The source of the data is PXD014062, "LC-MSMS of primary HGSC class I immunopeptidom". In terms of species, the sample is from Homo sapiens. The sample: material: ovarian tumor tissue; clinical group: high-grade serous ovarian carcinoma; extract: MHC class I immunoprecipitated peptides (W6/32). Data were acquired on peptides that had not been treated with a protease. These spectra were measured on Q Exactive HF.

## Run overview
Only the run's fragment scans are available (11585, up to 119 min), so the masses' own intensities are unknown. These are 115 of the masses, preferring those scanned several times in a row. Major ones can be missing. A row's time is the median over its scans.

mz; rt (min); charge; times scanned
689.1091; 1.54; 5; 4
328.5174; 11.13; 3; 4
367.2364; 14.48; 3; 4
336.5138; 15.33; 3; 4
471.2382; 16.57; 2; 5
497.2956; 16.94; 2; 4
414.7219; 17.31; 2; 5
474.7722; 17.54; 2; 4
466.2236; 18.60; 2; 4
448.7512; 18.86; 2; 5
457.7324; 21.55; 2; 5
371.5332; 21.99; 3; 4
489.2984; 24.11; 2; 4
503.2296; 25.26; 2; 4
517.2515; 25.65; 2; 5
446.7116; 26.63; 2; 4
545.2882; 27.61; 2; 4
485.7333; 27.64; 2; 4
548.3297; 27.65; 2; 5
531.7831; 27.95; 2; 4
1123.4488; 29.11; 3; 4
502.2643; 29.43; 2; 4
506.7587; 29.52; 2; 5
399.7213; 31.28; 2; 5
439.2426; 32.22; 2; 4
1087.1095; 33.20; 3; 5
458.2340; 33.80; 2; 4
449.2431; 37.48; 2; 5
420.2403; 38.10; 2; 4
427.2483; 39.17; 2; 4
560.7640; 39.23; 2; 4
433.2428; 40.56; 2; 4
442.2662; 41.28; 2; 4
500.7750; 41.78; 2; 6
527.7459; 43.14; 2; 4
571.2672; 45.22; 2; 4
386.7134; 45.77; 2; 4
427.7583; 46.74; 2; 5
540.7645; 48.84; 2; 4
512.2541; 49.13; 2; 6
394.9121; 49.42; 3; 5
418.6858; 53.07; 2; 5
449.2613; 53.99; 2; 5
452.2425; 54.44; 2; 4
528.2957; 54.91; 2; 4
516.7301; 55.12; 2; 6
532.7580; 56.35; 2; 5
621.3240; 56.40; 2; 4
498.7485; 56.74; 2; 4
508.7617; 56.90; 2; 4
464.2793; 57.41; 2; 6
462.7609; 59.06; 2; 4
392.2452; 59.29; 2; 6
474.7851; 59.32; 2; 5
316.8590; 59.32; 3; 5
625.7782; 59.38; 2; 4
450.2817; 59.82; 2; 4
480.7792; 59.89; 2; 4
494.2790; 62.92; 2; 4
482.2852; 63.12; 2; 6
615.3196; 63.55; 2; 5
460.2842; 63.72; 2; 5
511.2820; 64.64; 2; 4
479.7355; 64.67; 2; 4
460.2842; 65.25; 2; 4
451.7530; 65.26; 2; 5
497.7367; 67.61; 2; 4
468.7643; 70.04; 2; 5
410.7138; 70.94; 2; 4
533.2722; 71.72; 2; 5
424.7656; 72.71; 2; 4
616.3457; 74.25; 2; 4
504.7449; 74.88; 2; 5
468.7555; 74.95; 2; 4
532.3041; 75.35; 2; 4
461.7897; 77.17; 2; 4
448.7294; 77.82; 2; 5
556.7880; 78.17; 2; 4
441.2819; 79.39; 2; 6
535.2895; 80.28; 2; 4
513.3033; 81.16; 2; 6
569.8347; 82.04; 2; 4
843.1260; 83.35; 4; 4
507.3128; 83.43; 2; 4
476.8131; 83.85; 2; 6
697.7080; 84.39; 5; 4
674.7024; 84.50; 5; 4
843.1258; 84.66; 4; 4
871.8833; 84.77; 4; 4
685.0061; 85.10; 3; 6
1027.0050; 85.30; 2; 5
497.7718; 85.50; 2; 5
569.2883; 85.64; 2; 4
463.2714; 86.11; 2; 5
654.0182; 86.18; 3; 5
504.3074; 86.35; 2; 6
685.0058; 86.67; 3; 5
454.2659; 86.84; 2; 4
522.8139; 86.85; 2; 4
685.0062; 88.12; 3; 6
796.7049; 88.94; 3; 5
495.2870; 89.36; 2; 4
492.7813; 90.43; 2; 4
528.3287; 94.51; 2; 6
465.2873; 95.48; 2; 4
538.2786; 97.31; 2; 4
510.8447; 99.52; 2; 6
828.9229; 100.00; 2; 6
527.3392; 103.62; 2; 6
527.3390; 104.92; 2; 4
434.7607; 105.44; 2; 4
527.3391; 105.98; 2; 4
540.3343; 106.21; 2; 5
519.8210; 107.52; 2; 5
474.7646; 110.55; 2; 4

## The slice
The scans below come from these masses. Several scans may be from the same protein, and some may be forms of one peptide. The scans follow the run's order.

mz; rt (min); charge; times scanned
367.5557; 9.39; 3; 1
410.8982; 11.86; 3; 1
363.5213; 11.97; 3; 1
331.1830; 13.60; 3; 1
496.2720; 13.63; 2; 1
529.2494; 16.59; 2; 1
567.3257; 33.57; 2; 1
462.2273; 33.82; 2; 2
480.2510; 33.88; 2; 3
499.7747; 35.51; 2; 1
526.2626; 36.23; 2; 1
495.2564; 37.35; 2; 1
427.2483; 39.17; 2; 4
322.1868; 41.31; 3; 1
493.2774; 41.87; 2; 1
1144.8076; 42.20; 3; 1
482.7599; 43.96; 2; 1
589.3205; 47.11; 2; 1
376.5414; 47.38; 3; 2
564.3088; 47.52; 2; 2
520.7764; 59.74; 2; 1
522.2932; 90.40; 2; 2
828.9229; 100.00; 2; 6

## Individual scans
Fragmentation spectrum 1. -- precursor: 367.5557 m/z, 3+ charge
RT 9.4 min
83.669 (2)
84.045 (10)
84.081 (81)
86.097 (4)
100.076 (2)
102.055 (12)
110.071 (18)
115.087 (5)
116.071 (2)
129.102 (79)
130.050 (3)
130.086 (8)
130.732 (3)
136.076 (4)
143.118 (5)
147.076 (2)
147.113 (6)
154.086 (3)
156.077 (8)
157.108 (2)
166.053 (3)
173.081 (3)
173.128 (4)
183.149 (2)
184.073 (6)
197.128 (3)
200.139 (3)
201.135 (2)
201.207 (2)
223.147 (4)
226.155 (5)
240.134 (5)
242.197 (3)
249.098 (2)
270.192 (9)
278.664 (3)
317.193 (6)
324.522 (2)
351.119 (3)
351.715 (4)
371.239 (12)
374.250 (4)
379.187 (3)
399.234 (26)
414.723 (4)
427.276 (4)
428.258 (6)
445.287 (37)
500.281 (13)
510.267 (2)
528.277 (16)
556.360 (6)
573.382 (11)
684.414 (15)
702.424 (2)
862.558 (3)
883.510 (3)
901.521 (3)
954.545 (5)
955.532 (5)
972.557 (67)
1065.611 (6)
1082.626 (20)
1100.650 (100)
Candidate peptides:
#1 RLEEKARAK (prob. 99%)
Interpreted peaks: 84.045 = imm(E-H2O), 84.081 = imm(K-NH3), 86.097 = imm(L/I), 102.055 = imm(E), 129.102 = y1-H2O, 130.086 = y1-NH3, 147.113 = y1, 200.139 = y2-H2O, 223.147 = y4²⁺, 242.197 = a2, 270.192 = b2, 351.715 = y6²⁺, 371.239 = a3, 374.250 = y3, 399.234 = b3, 427.276 = y4-H2O, 428.258 = y4-NH3, 445.287 = y4, 500.281 = a4, 510.267 = b4-H2O, 528.277 = b4, 556.360 = y5-NH3, 573.382 = y5, 684.414 = y6-H2O, 702.424 = y6, 883.510 = b7, 954.545 = b8, 1100.650 = parent

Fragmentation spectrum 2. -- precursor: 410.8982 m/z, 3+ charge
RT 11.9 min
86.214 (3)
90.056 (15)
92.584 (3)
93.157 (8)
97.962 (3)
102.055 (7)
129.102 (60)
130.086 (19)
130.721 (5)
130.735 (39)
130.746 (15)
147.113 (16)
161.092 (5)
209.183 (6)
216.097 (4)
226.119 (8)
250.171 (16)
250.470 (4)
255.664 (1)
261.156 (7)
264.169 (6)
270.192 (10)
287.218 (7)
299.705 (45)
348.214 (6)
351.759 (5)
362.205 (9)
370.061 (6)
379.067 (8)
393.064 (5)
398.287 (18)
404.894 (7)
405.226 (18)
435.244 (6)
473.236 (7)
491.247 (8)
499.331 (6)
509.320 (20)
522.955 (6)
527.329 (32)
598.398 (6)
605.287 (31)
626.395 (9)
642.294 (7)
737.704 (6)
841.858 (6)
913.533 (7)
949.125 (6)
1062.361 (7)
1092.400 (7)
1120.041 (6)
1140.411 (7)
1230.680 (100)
Candidate peptides:
#1 RIKEVNETNK (prob. 99%)
Interpreted peaks: 102.055 = imm(E), 129.102 = y1-H2O, 130.086 = y1-NH3, 147.113 = y1, 261.156 = y2, 264.169 = b4²⁺, 270.192 = b2, 362.205 = y3, 398.287 = b3, 404.894 = parent-H2O³⁺, 405.226 = parent-NH3³⁺, 435.244 = b7²⁺, 473.236 = y4-H2O, 491.247 = y4, 499.331 = a4, 509.320 = b4-H2O, 527.329 = b4, 605.287 = y5, 626.395 = b5, 1230.680 = parent

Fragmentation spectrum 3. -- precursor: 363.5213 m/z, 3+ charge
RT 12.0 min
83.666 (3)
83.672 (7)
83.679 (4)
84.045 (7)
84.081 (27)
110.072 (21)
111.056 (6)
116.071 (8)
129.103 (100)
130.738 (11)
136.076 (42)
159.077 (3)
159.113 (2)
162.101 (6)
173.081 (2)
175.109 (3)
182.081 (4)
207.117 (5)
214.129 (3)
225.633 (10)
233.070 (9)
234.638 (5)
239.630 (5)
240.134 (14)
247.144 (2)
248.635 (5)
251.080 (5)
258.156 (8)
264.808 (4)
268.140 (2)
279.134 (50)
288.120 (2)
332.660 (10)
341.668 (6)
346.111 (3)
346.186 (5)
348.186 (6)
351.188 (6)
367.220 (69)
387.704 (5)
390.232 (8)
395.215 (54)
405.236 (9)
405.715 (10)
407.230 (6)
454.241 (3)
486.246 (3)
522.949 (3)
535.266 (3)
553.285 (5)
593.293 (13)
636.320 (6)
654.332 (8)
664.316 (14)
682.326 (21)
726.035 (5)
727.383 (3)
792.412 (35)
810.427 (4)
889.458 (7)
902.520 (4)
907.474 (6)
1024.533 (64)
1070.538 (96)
Candidate peptides:
#1 RTHTGEKPY (prob. 99%)
Interpreted peaks: 84.045 = imm(E-H2O), 84.081 = imm(K-NH3), 110.072 = imm(H), 136.076 = imm(Y), 159.077 = int TG, 182.081 = y1, 239.630 = b4-H2O²⁺, 248.635 = b4²⁺, 258.156 = b2, 268.140 = b5-H2O²⁺, 279.134 = y2, 288.120 = int TGE, 332.660 = b6-H2O²⁺, 341.668 = b6²⁺, 367.220 = a3, 395.215 = b3, 405.715 = b7²⁺, 407.230 = y3, 454.241 = b8²⁺, 553.285 = b5, 593.293 = y5, 654.332 = a6, 664.316 = b6-H2O, 682.326 = b6, 792.412 = b7-H2O, 810.427 = b7, 889.458 = b8-H2O, 907.474 = b8

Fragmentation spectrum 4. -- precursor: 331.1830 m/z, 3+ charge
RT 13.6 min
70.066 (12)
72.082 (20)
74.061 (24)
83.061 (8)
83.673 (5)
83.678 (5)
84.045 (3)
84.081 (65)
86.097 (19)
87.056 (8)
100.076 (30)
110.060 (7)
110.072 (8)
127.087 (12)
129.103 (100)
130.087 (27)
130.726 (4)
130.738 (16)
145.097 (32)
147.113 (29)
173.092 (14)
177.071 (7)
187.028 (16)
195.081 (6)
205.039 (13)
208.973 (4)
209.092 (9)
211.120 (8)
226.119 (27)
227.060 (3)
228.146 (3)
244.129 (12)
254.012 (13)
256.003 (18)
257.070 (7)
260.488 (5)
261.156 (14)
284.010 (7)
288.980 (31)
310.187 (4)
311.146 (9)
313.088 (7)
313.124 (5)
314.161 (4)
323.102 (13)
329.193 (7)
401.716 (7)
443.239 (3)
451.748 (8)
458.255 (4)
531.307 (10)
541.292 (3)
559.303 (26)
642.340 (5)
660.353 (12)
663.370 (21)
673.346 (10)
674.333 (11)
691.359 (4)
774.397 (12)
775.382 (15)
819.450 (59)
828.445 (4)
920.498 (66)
Candidate peptides:
#1 ATARVMTNK (prob. 95%)
Interpreted peaks: 72.082 = imm(V), 74.061 = y1²⁺, 84.081 = imm(K-NH3), 87.056 = imm(N), 129.103 = y1-H2O, 130.087 = y1-NH3, 145.097 = a2, 147.113 = y1, 173.092 = b2, 226.119 = b3-H2O, 244.129 = b3, 261.156 = y2, 329.193 = int TAR, 401.716 = y7-NH3²⁺, 451.748 = y8-H2O²⁺, 458.255 = int ARVM, 819.450 = y7, 920.498 = y8

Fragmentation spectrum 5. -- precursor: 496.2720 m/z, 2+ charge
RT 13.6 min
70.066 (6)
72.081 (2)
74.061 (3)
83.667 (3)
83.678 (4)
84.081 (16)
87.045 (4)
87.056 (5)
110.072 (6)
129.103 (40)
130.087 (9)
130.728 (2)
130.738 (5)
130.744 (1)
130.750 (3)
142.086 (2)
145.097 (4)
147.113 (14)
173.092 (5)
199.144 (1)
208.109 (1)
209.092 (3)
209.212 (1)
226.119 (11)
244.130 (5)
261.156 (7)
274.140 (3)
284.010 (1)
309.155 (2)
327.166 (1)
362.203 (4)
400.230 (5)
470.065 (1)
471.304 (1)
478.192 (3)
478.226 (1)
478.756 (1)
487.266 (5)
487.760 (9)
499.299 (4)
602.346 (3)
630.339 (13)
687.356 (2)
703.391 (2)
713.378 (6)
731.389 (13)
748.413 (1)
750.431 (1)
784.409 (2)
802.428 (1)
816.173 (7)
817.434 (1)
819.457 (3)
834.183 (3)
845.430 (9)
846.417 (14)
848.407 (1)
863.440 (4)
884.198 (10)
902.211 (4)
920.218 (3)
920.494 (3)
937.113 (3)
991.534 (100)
The same neutral mass as scan 4, at another charge and at about the same time. Recurring here: that scan's b2, b3, y1, y2, y7 and y8.
Candidate peptides:
#1 ATARVMTNK (prob. 99%)
Interpreted peaks: 72.081 = imm(V), 74.061 = imm(T), 84.081 = imm(K-NH3), 87.056 = imm(N), 129.103 = y1-H2O, 130.087 = y1-NH3, 145.097 = a2, 147.113 = y1, 173.092 = b2, 226.119 = b3-H2O, 244.130 = b3, 261.156 = y2, 362.203 = y3, 400.230 = b4, 471.304 = a5, 487.266 = parent-H2O²⁺, 487.760 = parent-NH3²⁺, 499.299 = b5, 602.346 = a6, 630.339 = b6, 703.391 = a7, 713.378 = b7-H2O, 731.389 = b7, 748.413 = y6, 802.428 = y7-NH3, 817.434 = a8, 819.457 = y7, 845.430 = b8, 920.494 = y8, 991.534 = parent

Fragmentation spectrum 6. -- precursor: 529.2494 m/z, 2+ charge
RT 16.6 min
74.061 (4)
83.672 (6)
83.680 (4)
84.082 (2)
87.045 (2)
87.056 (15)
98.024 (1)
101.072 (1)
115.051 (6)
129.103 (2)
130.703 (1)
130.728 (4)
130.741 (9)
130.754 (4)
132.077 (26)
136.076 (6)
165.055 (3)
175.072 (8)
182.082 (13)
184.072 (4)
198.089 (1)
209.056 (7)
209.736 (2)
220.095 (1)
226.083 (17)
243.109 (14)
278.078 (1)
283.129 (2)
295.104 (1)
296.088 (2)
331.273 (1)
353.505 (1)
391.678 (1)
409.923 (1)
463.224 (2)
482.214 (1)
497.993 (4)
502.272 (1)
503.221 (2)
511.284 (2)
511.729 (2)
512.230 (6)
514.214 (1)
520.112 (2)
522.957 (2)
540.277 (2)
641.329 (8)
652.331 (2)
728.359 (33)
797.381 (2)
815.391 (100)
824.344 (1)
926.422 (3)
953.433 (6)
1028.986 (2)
Candidate peptides:
#1 NQSSTRTTY (prob. 99%)
Interpreted peaks: 74.061 = imm(T), 87.056 = a1, 101.072 = imm(Q), 136.076 = imm(Y), 175.072 = int SS, 182.082 = y1, 226.083 = b2-NH3, 243.109 = b2, 283.129 = y2, 463.224 = y8-H2O²⁺, 540.277 = y4, 641.329 = y5, 728.359 = y6, 797.381 = y7-H2O, 815.391 = y7, 926.422 = y8-NH3

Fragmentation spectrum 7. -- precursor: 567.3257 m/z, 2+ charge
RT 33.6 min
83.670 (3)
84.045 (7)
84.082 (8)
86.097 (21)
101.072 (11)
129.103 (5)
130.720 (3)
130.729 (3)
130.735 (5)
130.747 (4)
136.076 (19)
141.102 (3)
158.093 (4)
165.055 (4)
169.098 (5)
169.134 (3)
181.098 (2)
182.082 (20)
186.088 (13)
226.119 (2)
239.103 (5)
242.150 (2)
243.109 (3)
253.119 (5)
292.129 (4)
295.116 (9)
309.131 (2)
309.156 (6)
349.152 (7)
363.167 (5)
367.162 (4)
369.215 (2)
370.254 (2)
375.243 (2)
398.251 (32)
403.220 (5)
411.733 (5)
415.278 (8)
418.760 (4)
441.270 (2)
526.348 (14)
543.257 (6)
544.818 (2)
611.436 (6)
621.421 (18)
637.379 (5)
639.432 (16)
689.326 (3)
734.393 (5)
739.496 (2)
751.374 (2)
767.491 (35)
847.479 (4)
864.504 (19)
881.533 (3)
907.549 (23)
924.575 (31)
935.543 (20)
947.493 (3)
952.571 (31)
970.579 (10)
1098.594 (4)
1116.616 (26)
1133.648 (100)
Candidate peptides:
#1 RLQKIQNAY (prob. 99%)
Interpreted peaks: 84.045 = imm(Q-NH3), 84.082 = imm(K-NH3), 86.097 = imm(L/I), 101.072 = imm(Q), 136.076 = imm(Y), 158.093 = int NA-CO, 182.082 = y1, 186.088 = int NA, 242.150 = int LQ, 243.109 = int QN, 253.119 = y2, 349.152 = y3-H2O, 367.162 = y3, 370.254 = a3, 375.243 = b6-H2O²⁺, 398.251 = b3, 441.270 = b7²⁺, 526.348 = b4, 611.436 = a5, 621.421 = b5-H2O, 639.432 = b5, 739.496 = a6, 767.491 = b6, 864.504 = b7-NH3, 881.533 = b7, 924.575 = a8, 935.543 = b8-NH3, 952.571 = b8, 1133.648 = parent

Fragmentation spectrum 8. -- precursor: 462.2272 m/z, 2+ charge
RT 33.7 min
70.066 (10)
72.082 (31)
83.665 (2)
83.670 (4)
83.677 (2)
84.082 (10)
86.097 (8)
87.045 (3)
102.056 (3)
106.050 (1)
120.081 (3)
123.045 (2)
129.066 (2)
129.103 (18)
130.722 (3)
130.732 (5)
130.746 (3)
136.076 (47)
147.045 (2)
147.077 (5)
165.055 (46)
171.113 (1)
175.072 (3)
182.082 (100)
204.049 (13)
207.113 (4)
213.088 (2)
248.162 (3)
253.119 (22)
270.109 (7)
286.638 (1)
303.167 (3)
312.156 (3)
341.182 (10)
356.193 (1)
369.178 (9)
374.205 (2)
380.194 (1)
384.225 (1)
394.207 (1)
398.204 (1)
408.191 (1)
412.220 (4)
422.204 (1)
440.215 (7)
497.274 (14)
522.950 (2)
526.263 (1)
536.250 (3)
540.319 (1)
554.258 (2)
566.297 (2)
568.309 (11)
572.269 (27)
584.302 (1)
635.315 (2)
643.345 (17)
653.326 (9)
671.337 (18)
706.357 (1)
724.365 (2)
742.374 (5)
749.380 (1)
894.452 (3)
Candidate peptides:
#1 SSKGPDVAY (prob. 80%)
Interpreted peaks: 70.066 = imm(P), 72.082 = imm(V), 84.082 = imm(K-NH3), 136.076 = imm(Y), 147.077 = a2, 171.113 = int VA, 175.072 = b2, 182.082 = y1, 213.088 = int PD, 253.119 = y2, 270.109 = int GPD, 286.638 = b6²⁺, 303.167 = b3, 312.156 = int PDV, 369.178 = int GPDV, 398.204 = int KGPD, 440.215 = b5-NH3, 554.258 = b6-H2O, 572.269 = b6, 643.345 = a7, 653.326 = b7-H2O, 671.337 = b7, 724.365 = b8-H2O, 742.374 = b8, 749.380 = y7

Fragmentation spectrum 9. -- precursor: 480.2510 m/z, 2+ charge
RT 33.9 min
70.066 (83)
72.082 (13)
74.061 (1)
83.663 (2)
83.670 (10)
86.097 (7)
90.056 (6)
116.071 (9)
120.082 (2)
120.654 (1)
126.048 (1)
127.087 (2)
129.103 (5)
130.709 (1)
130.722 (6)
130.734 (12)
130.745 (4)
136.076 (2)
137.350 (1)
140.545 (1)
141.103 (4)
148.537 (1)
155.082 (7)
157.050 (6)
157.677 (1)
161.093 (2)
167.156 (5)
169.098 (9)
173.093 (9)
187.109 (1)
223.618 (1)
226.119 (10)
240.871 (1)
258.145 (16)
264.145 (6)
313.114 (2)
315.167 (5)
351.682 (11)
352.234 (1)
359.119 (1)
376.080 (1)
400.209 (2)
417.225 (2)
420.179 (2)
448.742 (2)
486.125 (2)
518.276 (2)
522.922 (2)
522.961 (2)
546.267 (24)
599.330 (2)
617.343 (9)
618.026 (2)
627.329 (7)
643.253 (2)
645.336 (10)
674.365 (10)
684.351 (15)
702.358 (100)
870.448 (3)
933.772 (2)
Candidate peptides:
#1 RPYEVGPAA (prob. 99%)
Interpreted peaks: 70.066 = imm(P), 72.082 = imm(V), 90.056 = y1, 127.087 = int GP-CO, 136.076 = imm(Y), 141.103 = int PA-CO, 155.082 = int GP, 161.093 = y2, 169.098 = int PA, 226.119 = int GPA, 258.145 = y3, 315.167 = y4, 351.682 = b6²⁺, 400.209 = b7²⁺, 417.225 = b3, 518.276 = a4, 546.267 = b4, 617.343 = a5, 627.329 = b5-H2O, 645.336 = b5, 674.365 = a6, 684.351 = b6-H2O, 702.358 = b6, 870.448 = b8

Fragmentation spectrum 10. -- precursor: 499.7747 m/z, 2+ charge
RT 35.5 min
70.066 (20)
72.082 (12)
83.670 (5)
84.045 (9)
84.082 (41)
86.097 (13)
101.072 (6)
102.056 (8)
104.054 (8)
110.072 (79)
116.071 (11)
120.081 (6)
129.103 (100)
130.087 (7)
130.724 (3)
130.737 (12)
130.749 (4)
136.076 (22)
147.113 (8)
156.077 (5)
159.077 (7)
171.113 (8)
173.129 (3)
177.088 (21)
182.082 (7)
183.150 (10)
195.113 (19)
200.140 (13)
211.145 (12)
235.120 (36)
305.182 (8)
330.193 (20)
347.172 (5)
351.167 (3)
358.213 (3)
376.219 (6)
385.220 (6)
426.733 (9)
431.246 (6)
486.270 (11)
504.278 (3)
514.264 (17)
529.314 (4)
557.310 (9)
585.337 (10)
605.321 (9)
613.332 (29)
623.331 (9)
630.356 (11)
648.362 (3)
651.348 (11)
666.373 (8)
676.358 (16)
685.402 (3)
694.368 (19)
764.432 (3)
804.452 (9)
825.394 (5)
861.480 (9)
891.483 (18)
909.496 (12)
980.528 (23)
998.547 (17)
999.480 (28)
Candidate peptides:
#1 HPLFQAKSA (prob. 99%)
Interpreted peaks: 70.066 = imm(P), 84.045 = imm(Q-NH3), 84.082 = imm(K-NH3), 86.097 = imm(L/I), 101.072 = imm(Q), 110.072 = imm(H), 120.081 = imm(F), 159.077 = y2-H2O, 177.088 = y2, 183.150 = int PL-CO, 200.140 = int AK, 211.145 = int PL, 235.120 = b2, 305.182 = y3, 330.193 = b3-H2O, 347.172 = int FQA, 358.213 = y4-H2O, 376.219 = y4, 431.246 = y8²⁺, 486.270 = y5-H2O, 504.278 = y5, 557.310 = int PLFQA, 605.321 = b5-H2O, 623.331 = b5, 651.348 = y6, 666.373 = a6, 676.358 = b6-H2O, 685.402 = int PLFQAK, 694.368 = b6, 764.432 = y7, 804.452 = b7-H2O, 861.480 = y8, 891.483 = b8-H2O, 909.496 = b8, 998.547 = parent

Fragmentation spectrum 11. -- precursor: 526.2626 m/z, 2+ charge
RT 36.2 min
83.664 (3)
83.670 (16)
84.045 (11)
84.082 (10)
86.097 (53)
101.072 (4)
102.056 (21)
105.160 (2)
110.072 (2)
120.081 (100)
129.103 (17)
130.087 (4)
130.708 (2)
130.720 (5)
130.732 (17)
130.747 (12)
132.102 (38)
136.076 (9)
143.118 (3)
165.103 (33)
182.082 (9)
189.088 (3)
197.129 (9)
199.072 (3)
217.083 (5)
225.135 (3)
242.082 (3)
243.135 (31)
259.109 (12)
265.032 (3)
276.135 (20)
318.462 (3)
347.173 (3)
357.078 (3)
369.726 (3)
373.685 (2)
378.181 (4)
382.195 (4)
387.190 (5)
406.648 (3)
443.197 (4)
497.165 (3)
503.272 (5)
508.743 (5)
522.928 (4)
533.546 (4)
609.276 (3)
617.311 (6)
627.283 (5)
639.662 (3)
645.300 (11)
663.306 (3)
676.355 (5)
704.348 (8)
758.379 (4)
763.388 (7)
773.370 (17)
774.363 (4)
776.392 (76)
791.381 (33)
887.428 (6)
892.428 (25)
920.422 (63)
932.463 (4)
Candidate peptides:
#1 FQARNSSEL (prob. 98%)
Interpreted peaks: 84.045 = imm(E-H2O), 86.097 = imm(L/I), 101.072 = imm(Q), 102.056 = imm(E), 120.081 = imm(F), 132.102 = y1, 189.088 = int SE-CO, 199.072 = int SE-H2O, 217.083 = int SE, 243.135 = y2-H2O, 259.109 = b2-NH3, 276.135 = b2, 347.173 = b3, 387.190 = b7-H2O²⁺, 503.272 = b4, 617.311 = b5, 676.355 = a6, 704.348 = b6, 758.379 = y7-H2O, 763.388 = a7, 773.370 = b7-H2O, 774.363 = b7-NH3, 776.392 = y7, 791.381 = b7, 887.428 = y8-NH3, 892.428 = a8, 920.422 = b8

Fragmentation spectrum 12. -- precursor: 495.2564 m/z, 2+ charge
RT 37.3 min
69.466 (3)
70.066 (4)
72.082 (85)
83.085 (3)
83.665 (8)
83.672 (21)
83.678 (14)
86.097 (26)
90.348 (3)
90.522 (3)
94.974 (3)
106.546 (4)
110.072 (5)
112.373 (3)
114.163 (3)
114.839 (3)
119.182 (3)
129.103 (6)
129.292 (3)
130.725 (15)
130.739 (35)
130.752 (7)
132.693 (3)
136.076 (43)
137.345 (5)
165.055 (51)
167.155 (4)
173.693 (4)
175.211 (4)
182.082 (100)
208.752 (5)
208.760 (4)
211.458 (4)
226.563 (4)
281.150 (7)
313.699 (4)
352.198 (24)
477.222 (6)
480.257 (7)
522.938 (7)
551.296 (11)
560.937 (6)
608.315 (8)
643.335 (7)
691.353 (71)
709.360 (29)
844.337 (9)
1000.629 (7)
Candidate peptides:
#1 TIHGAAGTVY (prob. 99%)
Interpreted peaks: 72.082 = imm(V), 86.097 = imm(L/I), 110.072 = imm(H), 136.076 = imm(Y), 182.082 = y1, 281.150 = y2, 352.198 = b3, 480.257 = b5, 551.296 = b6, 608.315 = b7, 691.353 = b8-H2O, 709.360 = b8

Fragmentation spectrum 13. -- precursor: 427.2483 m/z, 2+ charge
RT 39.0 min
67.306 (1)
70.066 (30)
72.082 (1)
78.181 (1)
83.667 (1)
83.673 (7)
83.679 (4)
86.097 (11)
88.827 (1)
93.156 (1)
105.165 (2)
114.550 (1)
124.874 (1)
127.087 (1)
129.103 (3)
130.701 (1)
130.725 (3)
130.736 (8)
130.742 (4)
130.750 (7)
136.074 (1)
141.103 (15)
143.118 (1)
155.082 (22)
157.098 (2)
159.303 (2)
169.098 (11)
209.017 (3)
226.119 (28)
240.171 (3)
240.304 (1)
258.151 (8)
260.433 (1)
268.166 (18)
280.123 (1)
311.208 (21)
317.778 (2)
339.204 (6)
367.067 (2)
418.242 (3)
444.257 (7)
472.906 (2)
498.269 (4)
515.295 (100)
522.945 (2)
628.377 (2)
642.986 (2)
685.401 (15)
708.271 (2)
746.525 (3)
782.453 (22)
Candidate peptides:
#1 APGLPTARA (prob. 99%)
Interpreted peaks: 70.066 = imm(P), 86.097 = imm(L/I), 127.087 = int PG-CO, 141.103 = a2, 155.082 = int PG, 169.098 = b2, 226.119 = b3, 258.151 = y5²⁺, 268.166 = int PGL, 311.208 = a4, 339.204 = b4, 418.242 = y4, 498.269 = y5-NH3, 515.295 = y5, 628.377 = y6, 685.401 = y7, 782.453 = y8

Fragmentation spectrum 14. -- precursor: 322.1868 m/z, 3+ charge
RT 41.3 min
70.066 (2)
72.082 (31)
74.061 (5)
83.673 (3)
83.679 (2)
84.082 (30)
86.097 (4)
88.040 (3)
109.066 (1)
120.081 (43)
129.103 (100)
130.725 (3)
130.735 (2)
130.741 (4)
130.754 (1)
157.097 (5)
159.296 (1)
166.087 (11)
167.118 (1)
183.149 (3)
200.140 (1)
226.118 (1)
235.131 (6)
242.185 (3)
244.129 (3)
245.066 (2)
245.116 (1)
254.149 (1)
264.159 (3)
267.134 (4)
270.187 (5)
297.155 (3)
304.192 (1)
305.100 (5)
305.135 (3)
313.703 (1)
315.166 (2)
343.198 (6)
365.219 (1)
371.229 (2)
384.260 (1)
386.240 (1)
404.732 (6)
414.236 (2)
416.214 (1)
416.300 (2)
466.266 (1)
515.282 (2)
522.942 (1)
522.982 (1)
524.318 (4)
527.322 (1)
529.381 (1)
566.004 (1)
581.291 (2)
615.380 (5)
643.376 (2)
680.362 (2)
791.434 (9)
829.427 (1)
Candidate peptides:
#1 GVKVDKATF (prob. 99%)
Interpreted peaks: 72.082 = imm(V), 74.061 = imm(T), 84.082 = imm(K-NH3), 88.040 = imm(D), 120.081 = imm(F), 129.103 = a2, 157.097 = b2, 166.087 = y1, 200.140 = int KA, 244.129 = int DK, 267.134 = y2, 315.166 = int DKA, 343.198 = int KVD, 384.260 = b4, 404.732 = y7²⁺, 414.236 = int VDKA, 416.214 = int DKAT, 466.266 = y4, 581.291 = y5, 680.362 = y6, 791.434 = y7-NH3

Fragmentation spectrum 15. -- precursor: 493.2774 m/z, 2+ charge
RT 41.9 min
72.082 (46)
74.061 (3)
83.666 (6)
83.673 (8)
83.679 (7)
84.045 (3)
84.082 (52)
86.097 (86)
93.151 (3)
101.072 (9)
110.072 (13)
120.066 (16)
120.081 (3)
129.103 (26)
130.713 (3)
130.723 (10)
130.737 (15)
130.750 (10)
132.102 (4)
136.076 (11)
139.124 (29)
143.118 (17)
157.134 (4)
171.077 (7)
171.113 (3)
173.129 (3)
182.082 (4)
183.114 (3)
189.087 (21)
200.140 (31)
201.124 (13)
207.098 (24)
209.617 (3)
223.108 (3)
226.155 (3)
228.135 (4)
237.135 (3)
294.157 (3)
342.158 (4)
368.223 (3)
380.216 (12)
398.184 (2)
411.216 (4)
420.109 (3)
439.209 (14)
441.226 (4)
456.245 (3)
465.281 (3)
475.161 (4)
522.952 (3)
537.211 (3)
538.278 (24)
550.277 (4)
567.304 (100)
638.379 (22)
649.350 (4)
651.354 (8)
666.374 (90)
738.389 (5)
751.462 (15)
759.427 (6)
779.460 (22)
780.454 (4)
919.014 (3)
Candidate peptides:
#1 KPFGHVIST (prob. 99%)
Interpreted peaks: 72.082 = imm(V), 74.061 = imm(T), 84.082 = imm(K-NH3), 86.097 = imm(L/I), 110.072 = imm(H), 120.066 = y1, 120.081 = imm(F), 173.129 = int IS-CO, 183.114 = int IS-H2O, 189.087 = y2-H2O, 201.124 = int IS, 207.098 = y2, 226.155 = b2, 237.135 = int HV, 294.157 = int GHV, 342.158 = int FGH, 439.209 = int PFGH, 441.226 = int FGHV, 538.278 = int PFGHV, 550.277 = b5-NH3, 567.304 = b5, 638.379 = a6, 649.350 = b6-NH3, 666.374 = b6, 751.462 = a7, 779.460 = b7

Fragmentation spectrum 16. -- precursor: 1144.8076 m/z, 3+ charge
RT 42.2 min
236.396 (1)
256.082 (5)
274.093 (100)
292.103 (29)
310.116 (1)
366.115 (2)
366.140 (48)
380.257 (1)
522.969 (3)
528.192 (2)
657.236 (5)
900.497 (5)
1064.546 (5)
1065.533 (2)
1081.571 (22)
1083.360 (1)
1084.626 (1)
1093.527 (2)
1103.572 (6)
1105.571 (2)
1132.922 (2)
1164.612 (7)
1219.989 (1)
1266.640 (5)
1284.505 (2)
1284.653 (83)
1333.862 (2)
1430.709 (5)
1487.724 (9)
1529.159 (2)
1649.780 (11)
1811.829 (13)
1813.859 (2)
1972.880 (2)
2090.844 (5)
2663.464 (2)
Candidate peptides: not identified

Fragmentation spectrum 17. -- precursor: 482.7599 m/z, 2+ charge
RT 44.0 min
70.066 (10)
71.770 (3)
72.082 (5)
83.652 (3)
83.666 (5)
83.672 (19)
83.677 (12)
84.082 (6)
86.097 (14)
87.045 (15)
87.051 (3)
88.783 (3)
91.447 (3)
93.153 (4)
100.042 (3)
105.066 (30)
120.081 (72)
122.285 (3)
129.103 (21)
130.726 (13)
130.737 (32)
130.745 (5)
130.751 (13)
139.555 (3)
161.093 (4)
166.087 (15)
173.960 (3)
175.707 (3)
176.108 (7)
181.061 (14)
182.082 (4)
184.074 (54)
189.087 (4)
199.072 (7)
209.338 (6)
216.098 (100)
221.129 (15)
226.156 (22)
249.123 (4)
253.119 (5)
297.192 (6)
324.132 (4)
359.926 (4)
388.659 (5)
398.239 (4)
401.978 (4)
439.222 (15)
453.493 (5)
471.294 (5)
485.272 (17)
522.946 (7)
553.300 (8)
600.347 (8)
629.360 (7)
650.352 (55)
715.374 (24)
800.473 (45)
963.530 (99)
Candidate peptides:
#1 SQVPKATSF (prob. 80%)
Interpreted peaks: 70.066 = imm(P), 72.082 = imm(V), 84.082 = imm(K-NH3), 120.081 = imm(F), 166.087 = y1, 199.072 = b2-NH3, 216.098 = b2, 253.119 = y2, 297.192 = int PKA, 398.239 = int PKAT, 485.272 = int PKATS, 553.300 = y5, 650.352 = y6

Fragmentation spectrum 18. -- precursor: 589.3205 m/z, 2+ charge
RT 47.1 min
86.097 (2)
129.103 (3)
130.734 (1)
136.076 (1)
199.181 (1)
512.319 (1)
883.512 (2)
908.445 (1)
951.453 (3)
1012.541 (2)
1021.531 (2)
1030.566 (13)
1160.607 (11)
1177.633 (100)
Candidate peptides:
#1 RLIEQSREF (prob. 90%)
Interpreted peaks: 86.097 = imm(L/I), 512.319 = b4, 883.512 = b7, 908.445 = y7, 1021.531 = y8, 1177.633 = parent

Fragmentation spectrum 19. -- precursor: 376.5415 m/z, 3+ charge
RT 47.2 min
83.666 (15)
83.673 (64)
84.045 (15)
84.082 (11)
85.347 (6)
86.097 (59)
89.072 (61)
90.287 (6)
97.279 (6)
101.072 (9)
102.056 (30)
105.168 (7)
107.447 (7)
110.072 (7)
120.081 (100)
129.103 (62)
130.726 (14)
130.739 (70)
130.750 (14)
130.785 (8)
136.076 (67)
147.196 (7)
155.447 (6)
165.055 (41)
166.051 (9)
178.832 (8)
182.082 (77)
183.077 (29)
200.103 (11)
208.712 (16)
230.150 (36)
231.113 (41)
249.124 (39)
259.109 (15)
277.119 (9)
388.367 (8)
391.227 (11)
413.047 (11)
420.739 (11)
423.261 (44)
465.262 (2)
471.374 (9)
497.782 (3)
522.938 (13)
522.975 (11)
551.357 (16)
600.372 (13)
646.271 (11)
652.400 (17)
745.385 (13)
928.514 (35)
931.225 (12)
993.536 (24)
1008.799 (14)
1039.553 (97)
Candidate peptides:
#1 AQFETKKLY (prob. 99%)
Interpreted peaks: 84.045 = imm(E-H2O), 84.082 = imm(K-NH3), 86.097 = imm(L/I), 101.072 = imm(Q), 102.056 = imm(E), 120.081 = imm(F), 136.076 = imm(Y), 182.082 = y1, 183.077 = b2-NH3, 200.103 = b2, 230.150 = int TK, 249.124 = int FE-CO, 259.109 = int FE-H2O, 277.119 = int FE, 391.227 = y6²⁺, 423.261 = y3, 465.262 = b8-NH3²⁺, 551.357 = y4, 652.400 = y5, 928.514 = y7, 1039.553 = y8-NH3

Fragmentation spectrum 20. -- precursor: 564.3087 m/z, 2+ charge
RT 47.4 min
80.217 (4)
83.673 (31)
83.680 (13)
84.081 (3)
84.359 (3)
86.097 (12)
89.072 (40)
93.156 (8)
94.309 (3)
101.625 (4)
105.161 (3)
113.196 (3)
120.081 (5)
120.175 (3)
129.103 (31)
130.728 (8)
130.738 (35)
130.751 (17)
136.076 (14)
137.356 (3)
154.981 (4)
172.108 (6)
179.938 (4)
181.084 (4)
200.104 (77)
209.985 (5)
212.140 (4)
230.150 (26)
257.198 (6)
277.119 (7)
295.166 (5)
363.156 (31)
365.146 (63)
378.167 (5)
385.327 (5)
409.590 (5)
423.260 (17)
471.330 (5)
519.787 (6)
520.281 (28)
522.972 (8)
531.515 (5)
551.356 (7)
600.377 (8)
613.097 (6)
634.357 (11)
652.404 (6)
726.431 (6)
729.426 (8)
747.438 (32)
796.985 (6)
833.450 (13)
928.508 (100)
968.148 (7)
The same neutral mass as scan 19, in a different charge state and at about the same time. Recurring here: that scan's b2, y3, y4, y5 and y7.
Candidate peptides:
#1 AQFETKKLY (prob. 99%)
Interpreted peaks: 84.081 = imm(K-NH3), 86.097 = imm(L/I), 120.081 = imm(F), 136.076 = imm(Y), 172.108 = a2, 200.104 = b2, 295.166 = y2, 378.167 = int FET, 423.260 = y3, 471.330 = int TKKL, 519.787 = y8-H2O²⁺, 520.281 = y8-NH3²⁺, 551.356 = y4, 652.404 = y5, 833.450 = b7, 928.508 = y7

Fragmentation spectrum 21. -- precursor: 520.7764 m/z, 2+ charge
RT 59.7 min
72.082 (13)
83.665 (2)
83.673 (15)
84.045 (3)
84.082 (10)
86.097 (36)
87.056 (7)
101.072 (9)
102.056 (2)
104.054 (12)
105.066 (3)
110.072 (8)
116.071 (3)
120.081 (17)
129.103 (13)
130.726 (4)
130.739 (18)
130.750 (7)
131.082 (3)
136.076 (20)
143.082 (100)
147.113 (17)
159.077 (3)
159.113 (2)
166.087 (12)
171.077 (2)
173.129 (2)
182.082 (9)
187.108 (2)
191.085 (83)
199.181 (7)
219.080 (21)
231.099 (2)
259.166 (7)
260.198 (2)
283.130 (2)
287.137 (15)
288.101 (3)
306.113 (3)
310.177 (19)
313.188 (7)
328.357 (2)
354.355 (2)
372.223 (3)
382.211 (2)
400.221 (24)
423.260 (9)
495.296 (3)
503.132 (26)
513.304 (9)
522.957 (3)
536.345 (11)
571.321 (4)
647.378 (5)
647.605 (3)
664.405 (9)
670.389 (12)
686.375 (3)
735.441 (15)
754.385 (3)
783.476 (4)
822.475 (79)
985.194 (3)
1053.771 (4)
Candidate peptides:
#1 SMSAQLLYK (prob. 99%)
Interpreted peaks: 84.045 = imm(Q-NH3), 84.082 = imm(K-NH3), 86.097 = imm(L/I), 101.072 = imm(Q), 104.054 = imm(M), 129.103 = y1-H2O, 131.082 = int SA-CO, 136.076 = imm(Y), 147.113 = y1, 159.077 = int SA, 191.085 = a2, 219.080 = b2, 287.137 = int SAQ, 288.101 = b3-H2O, 306.113 = b3, 310.177 = y2, 313.188 = int AQL, 400.221 = int SAQL, 423.260 = y3, 536.345 = y4, 647.378 = y5-NH3, 664.405 = y5, 735.441 = y6, 822.475 = y7

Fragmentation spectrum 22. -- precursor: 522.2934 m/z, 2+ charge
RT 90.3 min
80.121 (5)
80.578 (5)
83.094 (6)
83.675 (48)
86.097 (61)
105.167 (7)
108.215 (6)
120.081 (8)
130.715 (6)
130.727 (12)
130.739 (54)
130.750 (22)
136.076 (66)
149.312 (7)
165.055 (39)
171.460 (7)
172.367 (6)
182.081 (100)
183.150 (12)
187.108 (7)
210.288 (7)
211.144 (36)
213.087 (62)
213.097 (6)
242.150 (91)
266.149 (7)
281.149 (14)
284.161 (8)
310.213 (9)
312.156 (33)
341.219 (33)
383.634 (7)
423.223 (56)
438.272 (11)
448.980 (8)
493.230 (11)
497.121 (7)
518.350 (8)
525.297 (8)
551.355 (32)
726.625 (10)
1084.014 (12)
Candidate peptides:
#1 IQVPIPDVY (prob. 99%)
Interpreted peaks: 86.097 = imm(L/I), 136.076 = imm(Y), 182.081 = y1, 183.150 = int PI-CO, 211.144 = int PI, 213.087 = int PD, 242.150 = b2, 281.149 = y2, 310.213 = int VPI, 312.156 = int PDV, 341.219 = b3, 423.223 = int PIPD, 438.272 = b4, 493.230 = y4, 551.355 = b5

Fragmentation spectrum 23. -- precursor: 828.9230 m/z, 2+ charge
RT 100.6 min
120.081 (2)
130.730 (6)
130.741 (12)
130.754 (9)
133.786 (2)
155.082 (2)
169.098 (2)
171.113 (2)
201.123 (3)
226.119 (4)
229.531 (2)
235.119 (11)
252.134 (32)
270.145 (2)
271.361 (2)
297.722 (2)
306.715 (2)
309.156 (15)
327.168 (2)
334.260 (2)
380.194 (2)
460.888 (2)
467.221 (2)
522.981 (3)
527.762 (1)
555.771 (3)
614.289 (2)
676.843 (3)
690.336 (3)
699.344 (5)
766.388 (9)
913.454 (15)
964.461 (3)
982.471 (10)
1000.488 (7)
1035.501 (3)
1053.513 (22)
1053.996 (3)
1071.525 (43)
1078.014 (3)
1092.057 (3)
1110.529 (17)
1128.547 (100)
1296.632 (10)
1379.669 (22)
Candidate peptides: not identified

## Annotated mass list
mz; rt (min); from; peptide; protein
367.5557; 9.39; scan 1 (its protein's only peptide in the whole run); RLEEKARAK; RNF227 (rests on one peptide)
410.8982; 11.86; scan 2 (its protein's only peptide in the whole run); RIKEVNETNK; TRIM33 (rests on one peptide)
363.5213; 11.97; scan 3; RTHTGEKPY; KLF5 (or a close relative)
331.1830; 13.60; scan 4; ATARVMTNK; RBFOX2 (or a close relative)
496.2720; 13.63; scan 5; ATARVMTNK; RBFOX2 (or a close relative)
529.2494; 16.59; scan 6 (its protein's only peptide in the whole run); NQSSTRTTY; ZNF506 (rests on one peptide)
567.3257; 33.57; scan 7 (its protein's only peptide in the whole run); RLQKIQNAY; ING5 (rests on one peptide)
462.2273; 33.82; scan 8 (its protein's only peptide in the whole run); SSKGPDVAY (uncertain); COL5A1, if the peptide is right (rests on one peptide)
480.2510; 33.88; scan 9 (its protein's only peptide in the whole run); RPYEVGPAA; SYDE1 (rests on one peptide)
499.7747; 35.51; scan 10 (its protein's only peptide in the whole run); HPLFQAKSA; GALT (rests on one peptide)
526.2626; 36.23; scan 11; FQARNSSEL; EPS8L1
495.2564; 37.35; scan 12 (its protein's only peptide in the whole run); TIHGAAGTVY; UBE2C (rests on one peptide)
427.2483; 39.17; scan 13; APGLPTARA; NENF
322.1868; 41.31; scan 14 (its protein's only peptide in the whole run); GVKVDKATF; ARHGDIB (rests on one peptide)
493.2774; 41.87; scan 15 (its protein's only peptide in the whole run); KPFGHVIST; RBMS3 (rests on one peptide)
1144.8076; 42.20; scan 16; not assigned; -
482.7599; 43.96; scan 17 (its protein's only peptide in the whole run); SQVPKATSF (uncertain); ADGRG2, if the peptide is right (rests on one peptide)
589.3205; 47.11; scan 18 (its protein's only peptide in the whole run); RLIEQSREF; CUX1 (rests on one peptide)
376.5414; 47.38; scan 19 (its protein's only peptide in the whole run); AQFETKKLY; SELENOF (rests on one peptide)
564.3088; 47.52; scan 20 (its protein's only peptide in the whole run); AQFETKKLY; SELENOF (rests on one peptide)
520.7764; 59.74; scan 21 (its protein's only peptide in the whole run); SMSAQLLYK; ANKFY1 (rests on one peptide)
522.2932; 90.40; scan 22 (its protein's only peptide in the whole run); IQVPIPDVY; RBM47 (rests on one peptide)
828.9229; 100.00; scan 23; not assigned; -